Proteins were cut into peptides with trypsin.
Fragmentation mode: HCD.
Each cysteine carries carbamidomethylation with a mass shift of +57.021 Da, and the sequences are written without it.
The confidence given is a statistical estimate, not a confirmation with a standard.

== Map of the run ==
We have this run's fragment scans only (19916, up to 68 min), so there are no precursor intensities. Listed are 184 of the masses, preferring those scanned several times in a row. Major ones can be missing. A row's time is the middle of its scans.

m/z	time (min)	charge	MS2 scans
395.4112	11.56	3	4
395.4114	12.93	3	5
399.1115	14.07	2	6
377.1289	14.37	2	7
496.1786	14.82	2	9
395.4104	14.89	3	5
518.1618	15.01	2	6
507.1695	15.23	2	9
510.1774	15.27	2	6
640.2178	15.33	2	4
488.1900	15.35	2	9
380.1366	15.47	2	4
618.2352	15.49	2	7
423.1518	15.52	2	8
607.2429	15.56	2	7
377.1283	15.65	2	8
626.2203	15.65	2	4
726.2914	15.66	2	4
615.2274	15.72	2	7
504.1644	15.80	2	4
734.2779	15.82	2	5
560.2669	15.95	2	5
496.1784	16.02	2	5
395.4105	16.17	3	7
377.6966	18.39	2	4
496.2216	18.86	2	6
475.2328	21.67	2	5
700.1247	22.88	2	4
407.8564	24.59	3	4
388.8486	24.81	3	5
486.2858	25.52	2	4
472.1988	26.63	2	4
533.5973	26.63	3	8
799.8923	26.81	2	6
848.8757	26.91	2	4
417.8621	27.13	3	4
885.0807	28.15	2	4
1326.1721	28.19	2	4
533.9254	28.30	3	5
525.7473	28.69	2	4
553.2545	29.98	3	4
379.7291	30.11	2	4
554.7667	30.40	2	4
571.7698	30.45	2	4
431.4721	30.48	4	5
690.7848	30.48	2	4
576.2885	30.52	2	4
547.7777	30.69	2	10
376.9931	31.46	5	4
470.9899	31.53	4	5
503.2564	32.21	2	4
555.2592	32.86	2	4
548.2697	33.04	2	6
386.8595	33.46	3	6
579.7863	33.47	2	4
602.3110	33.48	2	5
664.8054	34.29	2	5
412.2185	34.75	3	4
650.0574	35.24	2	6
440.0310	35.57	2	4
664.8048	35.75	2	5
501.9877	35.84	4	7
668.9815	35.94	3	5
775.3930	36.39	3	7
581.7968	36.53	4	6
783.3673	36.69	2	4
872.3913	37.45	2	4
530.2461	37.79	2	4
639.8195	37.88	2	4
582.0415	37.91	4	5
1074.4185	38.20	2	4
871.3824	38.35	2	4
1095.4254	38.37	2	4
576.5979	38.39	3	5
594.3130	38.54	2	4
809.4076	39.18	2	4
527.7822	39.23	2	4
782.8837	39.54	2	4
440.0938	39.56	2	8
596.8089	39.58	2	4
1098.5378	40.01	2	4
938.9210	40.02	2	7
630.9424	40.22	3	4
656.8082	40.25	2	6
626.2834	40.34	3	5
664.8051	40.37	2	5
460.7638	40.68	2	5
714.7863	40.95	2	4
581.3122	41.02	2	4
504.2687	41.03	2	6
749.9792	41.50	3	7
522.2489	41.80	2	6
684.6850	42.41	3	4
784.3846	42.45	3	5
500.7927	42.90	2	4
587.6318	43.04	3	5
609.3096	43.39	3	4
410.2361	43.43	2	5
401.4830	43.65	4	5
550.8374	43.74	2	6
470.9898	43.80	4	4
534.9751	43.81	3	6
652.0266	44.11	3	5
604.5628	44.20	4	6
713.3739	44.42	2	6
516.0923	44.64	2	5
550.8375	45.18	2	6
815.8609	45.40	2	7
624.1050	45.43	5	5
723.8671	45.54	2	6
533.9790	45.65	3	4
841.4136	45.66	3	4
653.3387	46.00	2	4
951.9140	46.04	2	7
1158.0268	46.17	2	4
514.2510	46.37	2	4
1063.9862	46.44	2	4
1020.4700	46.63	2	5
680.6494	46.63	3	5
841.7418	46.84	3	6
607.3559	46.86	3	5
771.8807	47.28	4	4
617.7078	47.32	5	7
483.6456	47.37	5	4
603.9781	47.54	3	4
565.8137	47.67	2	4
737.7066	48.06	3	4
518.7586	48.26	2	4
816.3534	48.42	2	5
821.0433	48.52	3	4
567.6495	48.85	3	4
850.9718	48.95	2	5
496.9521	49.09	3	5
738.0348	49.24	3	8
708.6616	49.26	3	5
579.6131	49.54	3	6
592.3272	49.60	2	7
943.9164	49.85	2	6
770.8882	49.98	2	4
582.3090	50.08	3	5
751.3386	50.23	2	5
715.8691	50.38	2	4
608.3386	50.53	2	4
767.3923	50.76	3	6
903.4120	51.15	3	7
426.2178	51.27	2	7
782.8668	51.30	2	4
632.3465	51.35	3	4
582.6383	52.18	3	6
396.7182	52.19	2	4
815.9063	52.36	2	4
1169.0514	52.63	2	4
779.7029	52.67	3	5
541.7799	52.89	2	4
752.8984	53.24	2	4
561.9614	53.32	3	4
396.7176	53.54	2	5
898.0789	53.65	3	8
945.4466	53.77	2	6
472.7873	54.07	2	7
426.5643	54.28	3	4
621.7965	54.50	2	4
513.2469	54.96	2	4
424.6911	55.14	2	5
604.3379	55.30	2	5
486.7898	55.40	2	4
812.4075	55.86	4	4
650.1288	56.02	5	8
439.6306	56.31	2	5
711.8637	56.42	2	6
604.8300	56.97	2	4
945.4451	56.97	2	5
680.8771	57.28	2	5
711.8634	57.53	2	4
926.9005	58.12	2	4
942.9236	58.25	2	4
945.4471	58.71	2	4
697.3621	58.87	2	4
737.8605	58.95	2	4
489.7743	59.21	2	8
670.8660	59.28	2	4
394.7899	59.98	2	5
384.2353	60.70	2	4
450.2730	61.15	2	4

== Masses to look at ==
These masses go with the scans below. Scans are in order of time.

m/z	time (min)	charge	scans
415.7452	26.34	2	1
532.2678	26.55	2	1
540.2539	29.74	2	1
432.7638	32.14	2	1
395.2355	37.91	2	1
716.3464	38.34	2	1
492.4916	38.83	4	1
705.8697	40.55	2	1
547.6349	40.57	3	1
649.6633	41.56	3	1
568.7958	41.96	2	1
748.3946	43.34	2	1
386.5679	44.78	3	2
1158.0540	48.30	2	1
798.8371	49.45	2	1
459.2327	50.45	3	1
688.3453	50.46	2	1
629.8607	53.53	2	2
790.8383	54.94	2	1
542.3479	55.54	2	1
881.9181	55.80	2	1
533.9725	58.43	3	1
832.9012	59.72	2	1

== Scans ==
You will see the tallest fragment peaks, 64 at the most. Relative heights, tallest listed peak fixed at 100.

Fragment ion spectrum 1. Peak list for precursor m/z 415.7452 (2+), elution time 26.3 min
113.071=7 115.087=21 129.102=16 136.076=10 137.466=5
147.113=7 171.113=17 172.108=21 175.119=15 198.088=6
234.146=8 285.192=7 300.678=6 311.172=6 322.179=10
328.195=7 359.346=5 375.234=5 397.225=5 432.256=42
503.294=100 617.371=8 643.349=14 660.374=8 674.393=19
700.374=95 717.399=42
Peak labels:
| m/z | ion |
|---|---|
| 175.119 | y1 |
| 375.234 | y3 |
| 432.256 | y4 |
| 503.294 | y5 |
| 660.374 | y6 |
| 717.399 | y7 |
| 171.113 | b2 |
| 328.195 | b3 |
| 643.349 | y6-17 |
| 322.179 | y6-17^2 |
| 700.374 | y7-17 |
| 311.172 | b3-17 |
Putative IDs:
1) IGR[+0.9840]AGTVR, 90%

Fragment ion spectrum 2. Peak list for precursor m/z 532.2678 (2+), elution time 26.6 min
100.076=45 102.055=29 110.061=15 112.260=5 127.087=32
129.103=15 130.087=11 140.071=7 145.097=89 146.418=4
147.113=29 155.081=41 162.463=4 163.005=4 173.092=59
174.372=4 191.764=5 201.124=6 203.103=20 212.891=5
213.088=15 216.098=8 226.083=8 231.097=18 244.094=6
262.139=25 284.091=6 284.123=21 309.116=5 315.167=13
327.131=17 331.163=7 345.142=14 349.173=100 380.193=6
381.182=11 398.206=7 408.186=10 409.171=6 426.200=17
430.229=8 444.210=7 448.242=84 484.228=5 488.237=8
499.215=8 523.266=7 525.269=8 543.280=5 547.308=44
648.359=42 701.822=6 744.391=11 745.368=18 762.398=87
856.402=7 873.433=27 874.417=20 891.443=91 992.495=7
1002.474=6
Peak labels:
| m/z | ion |
|---|---|
| 147.113 | y1 |
| 262.139 | y2 |
| 349.173 | y3 |
| 448.242 | y4 |
| 547.308 | y5 |
| 648.359 | y6 |
| 762.398 | y7 |
| 891.443 | y8 |
| 992.495 | y9 |
| 173.092 | b2 |
| 129.103 | y1-18 |
| 130.087 | y1-17 |
| 331.163 | y3-18 |
| 430.229 | y4-18 |
| 744.391 | y7-18 |
| 745.368 | y7-17 |
| 873.433 | y8-18 |
| 874.417 | y8-17 |
| 488.237 | y9-17^2 |
| 155.081 | b2-18 |
| 284.123 | b3-18 |
| 499.215 | b5-18 |
| 145.097 | a2 |
| 523.266 | p-18^2 |
| 201.124 | int. TV |
| 203.103 | int. TE-28 |
| 213.088 | int. TE-18 |
| 216.098 | int. NT |
| 226.083 | int. EN-18 |
| 231.097 | int. TE |
| 244.094 | int. EN |
| 315.167 | int. NTV |
| 327.131 | int. TEN-18 |
| 345.142 | int. TEN |
| 444.210 | int. ENTV |
| 102.055 | immonium E |
Putative IDs:
1) ATENTVVSDK, 99%

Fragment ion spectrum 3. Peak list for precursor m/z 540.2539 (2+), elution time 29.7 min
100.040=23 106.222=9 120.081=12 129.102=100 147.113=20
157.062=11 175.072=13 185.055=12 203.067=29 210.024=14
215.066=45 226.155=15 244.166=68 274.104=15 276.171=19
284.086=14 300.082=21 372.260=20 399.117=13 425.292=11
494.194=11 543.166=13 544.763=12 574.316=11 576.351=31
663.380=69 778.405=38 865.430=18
Peak labels:
| m/z | ion |
|---|---|
| 147.113 | y1 |
| 244.166 | y2 |
| 372.260 | y3 |
| 576.351 | y5 |
| 663.380 | y6 |
| 778.405 | y7 |
| 865.430 | y8 |
| 100.040 | b1 |
| 215.066 | b2 |
| 129.102 | y1-18 |
| 226.155 | y2-18 |
| 284.086 | b3-18 |
| 399.117 | b4-18 |
| 543.166 | b6-18 |
| 274.104 | a3 |
| 175.072 | int. DS-28 |
| 185.055 | int. DS-18 |
| 203.067 | int. DS |
| 276.171 | int. FK |
| 120.081 | immonium F |
Putative IDs:
1) [+42.0106]-GDSDSGFKPK, 99%

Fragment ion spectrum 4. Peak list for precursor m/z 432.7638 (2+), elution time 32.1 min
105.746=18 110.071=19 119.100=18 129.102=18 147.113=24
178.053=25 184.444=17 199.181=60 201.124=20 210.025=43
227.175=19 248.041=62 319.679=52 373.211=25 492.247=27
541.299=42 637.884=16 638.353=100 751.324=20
Peak labels:
| m/z | ion |
|---|---|
| 147.113 | y1 |
| 373.211 | y3 |
| 541.299 | y5 |
| 638.353 | y6 |
| 319.679 | y6^2 |
| 227.175 | b2 |
| 129.102 | y1-18 |
| 199.181 | a2 |
| 492.247 | int. PPAPE |
Putative IDs:
1) IIPPAPEK, 95%

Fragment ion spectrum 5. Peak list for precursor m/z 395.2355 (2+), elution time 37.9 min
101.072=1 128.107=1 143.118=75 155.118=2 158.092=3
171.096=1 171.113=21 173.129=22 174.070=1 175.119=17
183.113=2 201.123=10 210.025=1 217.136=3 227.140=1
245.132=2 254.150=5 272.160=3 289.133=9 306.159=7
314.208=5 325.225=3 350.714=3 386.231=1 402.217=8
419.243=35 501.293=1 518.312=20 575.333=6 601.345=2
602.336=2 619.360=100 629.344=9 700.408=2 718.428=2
Peak labels:
| m/z | ion |
|---|---|
| 175.119 | y1 |
| 306.159 | y2 |
| 419.243 | y3 |
| 518.312 | y4 |
| 619.360 | y5 |
| 718.428 | y6 |
| 171.113 | b2 |
| 272.160 | b3 |
| 158.092 | y1-17 |
| 289.133 | y2-17 |
| 402.217 | y3-17 |
| 601.345 | y5-18 |
| 602.336 | y5-17 |
| 350.714 | y6-18^2 |
| 254.150 | b3-18 |
| 143.118 | a2 |
| 386.231 | p-18^2 |
| 173.129 | int. VT-28 |
| 183.113 | int. VT-18 |
| 201.123 | int. VT |
| 217.136 | int. LM-28 |
| 245.132 | int. LM |
| 314.208 | int. TVL |
Putative IDs:
1) AVTVLMR, 99%

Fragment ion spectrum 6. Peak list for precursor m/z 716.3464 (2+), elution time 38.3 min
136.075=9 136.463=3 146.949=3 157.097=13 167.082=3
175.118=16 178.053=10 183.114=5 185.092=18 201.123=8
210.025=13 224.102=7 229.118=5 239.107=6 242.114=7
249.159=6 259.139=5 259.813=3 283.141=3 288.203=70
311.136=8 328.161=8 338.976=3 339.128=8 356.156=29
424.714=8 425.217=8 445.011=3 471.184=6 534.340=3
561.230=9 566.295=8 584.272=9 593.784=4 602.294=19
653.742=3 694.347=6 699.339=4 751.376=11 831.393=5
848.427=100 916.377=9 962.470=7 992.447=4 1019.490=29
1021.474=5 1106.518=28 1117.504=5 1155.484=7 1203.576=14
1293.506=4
Peak labels:
| m/z | ion |
|---|---|
| 175.118 | y1 |
| 288.203 | y2 |
| 566.295 | y4 |
| 694.347 | y5 |
| 751.376 | y6 |
| 848.427 | y7 |
| 424.714 | y7^2 |
| 962.470 | y8 |
| 1019.490 | y9 |
| 1106.518 | y10 |
| 1203.576 | y11 |
| 602.294 | y11^2 |
| 229.118 | b2 |
| 584.272 | b6 |
| 831.393 | y7-17 |
| 593.784 | y11-17^2 |
| 201.123 | a2 |
| 157.097 | int. PS-28 |
| 167.082 | int. PS-18 |
| 185.092 | int. PS |
| 224.102 | int. PSG-18 |
| 242.114 | int. PSG |
| 283.141 | int. PGQ |
| 356.156 | int. PSGN |
| 561.230 | int. PGQYD |
| 136.075 | immonium Y |
| 425.217 | y7^2 iso1 |
Putative IDs:
1) IDPSGNPGQYDIR, 99%

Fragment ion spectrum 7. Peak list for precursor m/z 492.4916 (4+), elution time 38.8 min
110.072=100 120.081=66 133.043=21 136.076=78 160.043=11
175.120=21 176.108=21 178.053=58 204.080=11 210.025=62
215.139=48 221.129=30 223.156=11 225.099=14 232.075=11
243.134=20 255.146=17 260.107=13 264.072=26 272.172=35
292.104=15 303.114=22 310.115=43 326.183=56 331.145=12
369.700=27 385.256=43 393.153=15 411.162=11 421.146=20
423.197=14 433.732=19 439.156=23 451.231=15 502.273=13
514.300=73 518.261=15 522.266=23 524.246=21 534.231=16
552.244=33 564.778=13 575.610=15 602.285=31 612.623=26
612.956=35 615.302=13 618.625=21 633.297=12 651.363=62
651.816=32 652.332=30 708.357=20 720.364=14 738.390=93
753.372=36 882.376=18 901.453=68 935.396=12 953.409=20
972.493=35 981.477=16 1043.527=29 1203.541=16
Peak labels:
| m/z | ion |
|---|---|
| 175.120 | y1 |
| 272.172 | y2 |
| 385.256 | y3 |
| 514.300 | y4 |
| 651.363 | y5 |
| 326.183 | y5^2 |
| 738.390 | y6 |
| 369.700 | y6^2 |
| 901.453 | y7 |
| 451.231 | y7^2 |
| 972.493 | y8 |
| 1043.527 | y9 |
| 522.266 | y9^2 |
| 602.285 | y10^2 |
| 651.816 | y11^2 |
| 708.357 | y12^2 |
| 518.261 | y13^3 |
| 575.610 | y15^3 |
| 618.625 | y16^3 |
| 243.134 | b2 |
| 552.244 | b5 |
| 255.146 | y2-17 |
| 534.231 | b5-18 |
| 215.139 | a2 |
| 524.246 | a5 |
| 204.080 | int. CA-28 |
| 225.099 | int. SH |
| 232.075 | int. CA |
| 260.107 | int. VC |
| 303.114 | int. CAA |
| 310.115 | int. GDH |
| 331.145 | int. VCA |
| 423.197 | int. GDHI |
| 439.156 | int. EGDH |
| 110.072 | immonium H |
| 133.043 | immonium C(cam) |
| 136.076 | immonium Y |
Putative IDs:
1) IEGDHIVCAAYSHELPR, 99%

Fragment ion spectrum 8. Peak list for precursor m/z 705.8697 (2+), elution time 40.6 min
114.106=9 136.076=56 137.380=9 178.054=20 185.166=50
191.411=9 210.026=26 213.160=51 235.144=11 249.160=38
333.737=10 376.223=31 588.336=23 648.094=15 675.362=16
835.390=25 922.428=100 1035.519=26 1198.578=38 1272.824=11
Peak labels:
| m/z | ion |
|---|---|
| 588.336 | y6 |
| 675.362 | y7 |
| 835.390 | y8 |
| 922.428 | y9 |
| 1035.519 | y10 |
| 1198.578 | y11 |
| 213.160 | b2 |
| 376.223 | b3 |
| 185.166 | a2 |
| 136.076 | immonium Y |
Putative IDs:
1) LVYISCSPSSAVK, 99%

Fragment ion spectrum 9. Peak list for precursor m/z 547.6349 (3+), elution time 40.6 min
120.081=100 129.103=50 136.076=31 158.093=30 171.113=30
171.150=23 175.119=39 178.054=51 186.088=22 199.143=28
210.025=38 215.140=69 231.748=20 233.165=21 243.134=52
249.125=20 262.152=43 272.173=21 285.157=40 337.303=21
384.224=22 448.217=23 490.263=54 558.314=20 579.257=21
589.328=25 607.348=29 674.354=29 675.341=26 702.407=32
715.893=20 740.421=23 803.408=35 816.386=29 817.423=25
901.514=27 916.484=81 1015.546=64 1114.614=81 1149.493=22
Peak labels:
| m/z | ion |
|---|---|
| 175.119 | y1 |
| 674.354 | y5 |
| 803.408 | y6 |
| 916.484 | y7 |
| 1015.546 | y8 |
| 1114.614 | y9 |
| 607.348 | y10^2 |
| 243.134 | b2 |
| 158.093 | y1-17 |
| 215.140 | a2 |
| 285.157 | int. NAV |
| 384.224 | int. NAVV |
Putative IDs:
1) LENAVVVLENEQKR, 99%

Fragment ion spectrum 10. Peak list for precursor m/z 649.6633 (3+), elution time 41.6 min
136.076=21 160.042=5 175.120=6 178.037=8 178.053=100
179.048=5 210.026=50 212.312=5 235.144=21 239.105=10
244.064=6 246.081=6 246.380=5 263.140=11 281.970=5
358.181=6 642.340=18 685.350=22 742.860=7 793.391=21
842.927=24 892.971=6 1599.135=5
Peak labels:
| m/z | ion |
|---|---|
| 175.120 | y1 |
| 685.350 | y12^2 |
| 742.860 | y13^2 |
| 793.391 | y14^2 |
| 842.927 | y15^2 |
| 263.140 | b2 |
| 235.144 | a2 |
| 136.076 | immonium Y |
Putative IDs:
1) YVVTDGEGNTLPCPLRR, 90%

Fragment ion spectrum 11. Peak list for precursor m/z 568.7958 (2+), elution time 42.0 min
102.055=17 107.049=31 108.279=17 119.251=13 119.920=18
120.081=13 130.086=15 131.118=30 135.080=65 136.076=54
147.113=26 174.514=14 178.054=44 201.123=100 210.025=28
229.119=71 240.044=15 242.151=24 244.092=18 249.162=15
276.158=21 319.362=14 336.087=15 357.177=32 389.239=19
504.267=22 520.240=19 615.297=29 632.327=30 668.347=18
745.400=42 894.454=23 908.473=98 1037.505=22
Peak labels:
| m/z | ion |
|---|---|
| 147.113 | y1 |
| 276.158 | y2 |
| 389.239 | y3 |
| 504.267 | y4 |
| 632.327 | y5 |
| 745.400 | y6 |
| 908.473 | y7 |
| 1037.505 | y8 |
| 229.119 | b2 |
| 130.086 | y1-17 |
| 615.297 | y5-17 |
| 201.123 | a2 |
| 242.151 | int. LQ |
| 244.092 | int. QD |
| 357.177 | int. LQD |
| 520.240 | int. YLQD |
| 102.055 | immonium E |
| 136.076 | immonium Y |
Putative IDs:
1) VEYLQDIEK, 99%

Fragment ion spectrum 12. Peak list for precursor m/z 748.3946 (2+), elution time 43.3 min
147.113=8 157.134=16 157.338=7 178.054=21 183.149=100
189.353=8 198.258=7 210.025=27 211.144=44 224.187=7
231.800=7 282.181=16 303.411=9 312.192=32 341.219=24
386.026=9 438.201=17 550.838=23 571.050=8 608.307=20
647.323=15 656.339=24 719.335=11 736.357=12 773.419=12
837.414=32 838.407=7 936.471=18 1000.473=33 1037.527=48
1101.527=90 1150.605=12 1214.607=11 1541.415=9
Peak labels:
| m/z | ion |
|---|---|
| 147.113 | y1 |
| 438.201 | y4 |
| 608.307 | y6 |
| 837.414 | y8 |
| 1000.473 | y9 |
| 1101.527 | y10 |
| 1214.607 | y11 |
| 656.339 | y12^2 |
| 282.181 | b3 |
| 719.335 | y7-17 |
| 773.419 | y8-64 |
| 1037.527 | y10-64 |
| 1150.605 | y11-64 |
| 647.323 | y12-18^2 |
| 157.134 | a2 |
| 183.149 | int. PI-28 |
| 211.144 | int. PI |
| 312.192 | int. PIT |
Putative IDs:
1) LAPITYTQGLGM[+15.9949]SK, 99%

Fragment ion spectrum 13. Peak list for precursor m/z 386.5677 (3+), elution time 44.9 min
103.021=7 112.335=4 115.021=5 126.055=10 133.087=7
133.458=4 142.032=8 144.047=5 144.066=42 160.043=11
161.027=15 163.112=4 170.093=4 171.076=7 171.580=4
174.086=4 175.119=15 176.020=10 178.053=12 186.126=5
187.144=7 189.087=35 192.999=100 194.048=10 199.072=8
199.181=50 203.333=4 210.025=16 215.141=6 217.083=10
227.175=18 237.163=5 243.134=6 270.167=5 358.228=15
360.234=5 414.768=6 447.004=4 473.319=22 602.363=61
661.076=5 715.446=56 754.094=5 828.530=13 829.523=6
Peak labels:
| m/z | ion |
|---|---|
| 175.119 | y1 |
| 602.363 | y5 |
| 715.446 | y6 |
| 358.228 | y6^2 |
| 828.530 | y7 |
| 414.768 | y7^2 |
| 217.083 | b2 |
| 199.072 | b2-18 |
| 189.087 | a2 |
Putative IDs:
1) SELIIKDALR, 99%

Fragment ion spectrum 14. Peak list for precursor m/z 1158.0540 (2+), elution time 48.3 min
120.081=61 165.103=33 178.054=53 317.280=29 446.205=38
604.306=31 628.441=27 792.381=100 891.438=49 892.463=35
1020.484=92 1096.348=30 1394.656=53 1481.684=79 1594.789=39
Peak labels:
| m/z | ion |
|---|---|
| 604.306 | y5 |
| 792.381 | y7 |
| 891.438 | y8 |
| 1394.656 | y12 |
| 1481.684 | y13 |
| 1594.789 | y14 |
| 1020.484 | y18^2 |
| 120.081 | immonium F |
Putative IDs:
1) FQPGYQLSNNQFVSTSDINR, 90%

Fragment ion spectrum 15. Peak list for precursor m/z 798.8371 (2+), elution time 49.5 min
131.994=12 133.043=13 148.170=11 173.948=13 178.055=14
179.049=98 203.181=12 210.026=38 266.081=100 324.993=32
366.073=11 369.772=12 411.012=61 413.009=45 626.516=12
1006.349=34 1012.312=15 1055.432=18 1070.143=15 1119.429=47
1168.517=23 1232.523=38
Peak labels:
| m/z | ion |
|---|---|
| 179.049 | y1 |
| 266.081 | y2 |
| 1006.349 | b8 |
| 1119.429 | b9 |
| 1232.523 | b10 |
| 1168.517 | b10-64 |
| 133.043 | immonium C(cam) |
Putative IDs:
1) DM[+15.9949]TQFDHDIIVSC, 90%

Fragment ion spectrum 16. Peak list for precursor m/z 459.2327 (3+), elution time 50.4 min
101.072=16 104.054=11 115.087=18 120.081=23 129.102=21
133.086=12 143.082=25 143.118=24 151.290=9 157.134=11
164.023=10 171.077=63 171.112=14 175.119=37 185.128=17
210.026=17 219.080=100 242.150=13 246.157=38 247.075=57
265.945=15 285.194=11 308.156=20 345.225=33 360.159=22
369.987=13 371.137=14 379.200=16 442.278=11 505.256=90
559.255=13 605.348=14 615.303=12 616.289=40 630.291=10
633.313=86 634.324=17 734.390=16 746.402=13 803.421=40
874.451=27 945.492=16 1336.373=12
Peak labels:
| m/z | ion |
|---|---|
| 175.119 | y1 |
| 246.157 | y2 |
| 345.225 | y3 |
| 505.256 | y4 |
| 633.313 | y5 |
| 746.402 | y6 |
| 803.421 | y7 |
| 874.451 | y8 |
| 945.492 | y9 |
| 247.075 | b2 |
| 360.159 | b3 |
| 630.291 | b7 |
| 616.289 | y5-17 |
| 219.080 | a2 |
| 115.087 | int. AA-28 |
| 143.082 | int. AA |
| 143.118 | int. GL-28 |
| 157.134 | int. LA-28 |
| 171.112 | int. GL |
| 185.128 | int. LA |
| 242.150 | int. LQ |
| 101.072 | immonium Q |
| 104.054 | immonium M |
Putative IDs:
1) DMLAAAGLQCVAR, 99%

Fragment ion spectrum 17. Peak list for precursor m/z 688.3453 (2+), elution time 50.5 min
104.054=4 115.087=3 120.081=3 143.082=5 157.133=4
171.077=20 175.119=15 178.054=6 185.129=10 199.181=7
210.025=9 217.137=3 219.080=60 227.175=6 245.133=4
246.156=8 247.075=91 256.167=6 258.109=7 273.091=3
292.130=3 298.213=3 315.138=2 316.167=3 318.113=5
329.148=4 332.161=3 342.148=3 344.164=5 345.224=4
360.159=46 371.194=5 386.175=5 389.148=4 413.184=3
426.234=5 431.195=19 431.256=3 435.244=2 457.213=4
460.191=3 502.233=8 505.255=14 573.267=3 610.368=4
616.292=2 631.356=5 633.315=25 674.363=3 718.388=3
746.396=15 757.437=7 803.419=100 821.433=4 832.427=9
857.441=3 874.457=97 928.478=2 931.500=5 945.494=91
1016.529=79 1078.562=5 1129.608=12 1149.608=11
Same neutral mass as scan 16, at another charge and at about the same time. The peaks in common include scan 16's y2, y3, y4, y5, y6, y7, y8 and y9.
Peak labels:
| m/z | ion |
|---|---|
| 175.119 | y1 |
| 246.156 | y2 |
| 345.224 | y3 |
| 505.255 | y4 |
| 633.315 | y5 |
| 746.396 | y6 |
| 803.419 | y7 |
| 874.457 | y8 |
| 945.494 | y9 |
| 1016.529 | y10 |
| 1129.608 | y11 |
| 247.075 | b2 |
| 360.159 | b3 |
| 431.195 | b4 |
| 502.233 | b5 |
| 573.267 | b6 |
| 616.292 | y5-17 |
| 342.148 | b3-18 |
| 413.184 | b4-18 |
| 219.080 | a2 |
| 332.161 | a3 |
| 115.087 | int. AA-28 |
| 143.082 | int. AA |
| 157.133 | int. LA-28 |
| 185.129 | int. LA |
| 217.137 | int. ML-28 |
| 245.133 | int. ML |
| 256.167 | int. LAA |
| 316.167 | int. MLA |
| 104.054 | immonium M |
Putative IDs:
1) DMLAAAGLQCVAR, 99%

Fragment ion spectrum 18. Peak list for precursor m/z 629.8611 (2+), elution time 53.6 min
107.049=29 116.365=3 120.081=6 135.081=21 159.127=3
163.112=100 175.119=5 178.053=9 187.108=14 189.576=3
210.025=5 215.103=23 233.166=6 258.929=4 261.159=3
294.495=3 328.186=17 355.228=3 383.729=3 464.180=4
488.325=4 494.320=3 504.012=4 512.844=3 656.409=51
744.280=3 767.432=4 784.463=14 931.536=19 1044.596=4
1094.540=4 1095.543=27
Peak labels:
| m/z | ion |
|---|---|
| 175.119 | y1 |
| 488.325 | y4 |
| 656.409 | y6 |
| 784.463 | y7 |
| 931.536 | y8 |
| 215.103 | b2 |
| 328.186 | b3 |
| 767.432 | y7-17 |
| 383.729 | y7-18^2 |
| 187.108 | a2 |
| 120.081 | immonium F |
Putative IDs:
1) DVLFQPATIVR, 99%

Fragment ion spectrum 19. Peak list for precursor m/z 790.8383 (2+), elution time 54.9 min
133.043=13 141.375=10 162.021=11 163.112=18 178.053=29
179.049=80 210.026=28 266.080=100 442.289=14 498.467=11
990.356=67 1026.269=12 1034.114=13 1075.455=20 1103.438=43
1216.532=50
Relative to scan 15, the neutral mass is about 16.00 Da lighter. The peaks in common include scan 15's y1 and y2. Shifted by that mass: that scan's b8 to 990.356, b9 to 1103.438, b10 to 1216.532.
Peak labels:
| m/z | ion |
|---|---|
| 179.049 | y1 |
| 266.080 | y2 |
| 990.356 | b8 |
| 1103.438 | b9 |
| 1216.532 | b10 |
| 1075.455 | a9 |
| 133.043 | immonium C(cam) |
Putative IDs:
1) DMTQFDHDIIVSC, 90%

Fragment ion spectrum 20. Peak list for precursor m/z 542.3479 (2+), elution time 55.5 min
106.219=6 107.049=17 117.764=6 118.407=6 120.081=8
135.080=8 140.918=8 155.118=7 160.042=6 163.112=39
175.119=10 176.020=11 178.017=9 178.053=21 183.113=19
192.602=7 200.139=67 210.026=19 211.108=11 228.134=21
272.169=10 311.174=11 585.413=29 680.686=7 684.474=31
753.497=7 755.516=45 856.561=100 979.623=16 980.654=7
Peak labels:
| m/z | ion |
|---|---|
| 175.119 | y1 |
| 585.413 | y5 |
| 684.474 | y6 |
| 755.516 | y7 |
| 856.561 | y8 |
| 228.134 | b2 |
| 211.108 | b2-17 |
| 311.174 | b3-18 |
| 200.139 | a2 |
Putative IDs:
1) NLTAVAILLR, 99%

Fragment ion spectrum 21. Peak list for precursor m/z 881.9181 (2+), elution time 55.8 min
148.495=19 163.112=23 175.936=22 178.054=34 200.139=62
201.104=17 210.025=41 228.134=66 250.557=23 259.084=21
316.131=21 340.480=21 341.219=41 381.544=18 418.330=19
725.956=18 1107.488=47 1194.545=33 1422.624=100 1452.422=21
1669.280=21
Peak labels:
| m/z | ion |
|---|---|
| 1422.624 | y12 |
| 228.134 | b2 |
| 341.219 | b3 |
| 200.139 | a2 |
Putative IDs:
1) QVLHFCALGSDEMQK, 60%

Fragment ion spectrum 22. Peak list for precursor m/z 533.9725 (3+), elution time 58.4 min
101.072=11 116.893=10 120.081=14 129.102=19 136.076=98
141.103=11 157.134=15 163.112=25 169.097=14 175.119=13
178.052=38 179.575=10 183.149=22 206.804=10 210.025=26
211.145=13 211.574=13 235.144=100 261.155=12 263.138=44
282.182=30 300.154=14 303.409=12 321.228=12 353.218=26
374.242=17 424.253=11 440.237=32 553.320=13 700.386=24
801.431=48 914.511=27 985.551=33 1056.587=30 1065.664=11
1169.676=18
Peak labels:
| m/z | ion |
|---|---|
| 175.119 | y1 |
| 440.237 | y4 |
| 553.320 | y5 |
| 700.386 | y6 |
| 801.431 | y7 |
| 914.511 | y8 |
| 985.551 | y9 |
| 1056.587 | y10 |
| 1169.676 | y11 |
| 263.138 | b2 |
| 235.144 | a2 |
| 141.103 | int. AP-28 |
| 169.097 | int. AP |
| 183.149 | int. PL-28 |
| 211.145 | int. PL |
| 282.182 | int. APL |
| 353.218 | int. APLA |
| 120.081 | immonium F |
| 136.076 | immonium Y |
Putative IDs:
1) YVAPLAALTFLAGHR, 99%

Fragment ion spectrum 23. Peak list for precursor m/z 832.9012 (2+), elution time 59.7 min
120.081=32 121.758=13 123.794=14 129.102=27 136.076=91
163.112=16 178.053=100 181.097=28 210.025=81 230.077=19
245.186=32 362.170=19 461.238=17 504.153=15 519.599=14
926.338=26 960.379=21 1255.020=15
Peak labels:
| m/z | ion |
|---|---|
| 245.186 | y2 |
| 230.077 | b2 |
| 504.153 | b4 |
| 960.379 | b9 |
| 362.170 | int. PTY |
| 461.238 | int. PTYV |
| 136.076 | immonium Y |
Putative IDs:
1) DNNCGVQTAPTYVLI, 90%

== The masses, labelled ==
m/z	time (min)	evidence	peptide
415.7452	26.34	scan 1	IGR[+0.9840]AGTVR
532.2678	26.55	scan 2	ATENTVVSDK
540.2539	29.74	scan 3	[+42.0106]-GDSDSGFKPK
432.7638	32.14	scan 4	IIPPAPEK
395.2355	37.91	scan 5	AVTVLMR
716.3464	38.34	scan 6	IDPSGNPGQYDIR
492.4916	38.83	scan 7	IEGDHIVCAAYSHELPR
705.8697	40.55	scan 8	LVYISCSPSSAVK
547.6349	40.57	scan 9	LENAVVVLENEQKR
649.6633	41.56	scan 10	YVVTDGEGNTLPCPLRR
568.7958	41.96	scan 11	VEYLQDIEK
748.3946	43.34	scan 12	LAPITYTQGLGM[+15.9949]SK
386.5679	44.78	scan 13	SELIIKDALR
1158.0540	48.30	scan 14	FQPGYQLSNNQFVSTSDINR
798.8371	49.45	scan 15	DM[+15.9949]TQFDHDIIVSC
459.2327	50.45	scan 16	DMLAAAGLQCVAR
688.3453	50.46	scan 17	DMLAAAGLQCVAR
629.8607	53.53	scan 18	DVLFQPATIVR
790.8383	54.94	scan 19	DMTQFDHDIIVSC
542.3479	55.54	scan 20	NLTAVAILLR
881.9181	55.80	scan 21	QVLHFCALGSDEMQK (uncertain)
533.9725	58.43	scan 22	YVAPLAALTFLAGHR
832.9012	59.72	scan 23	DNNCGVQTAPTYVLI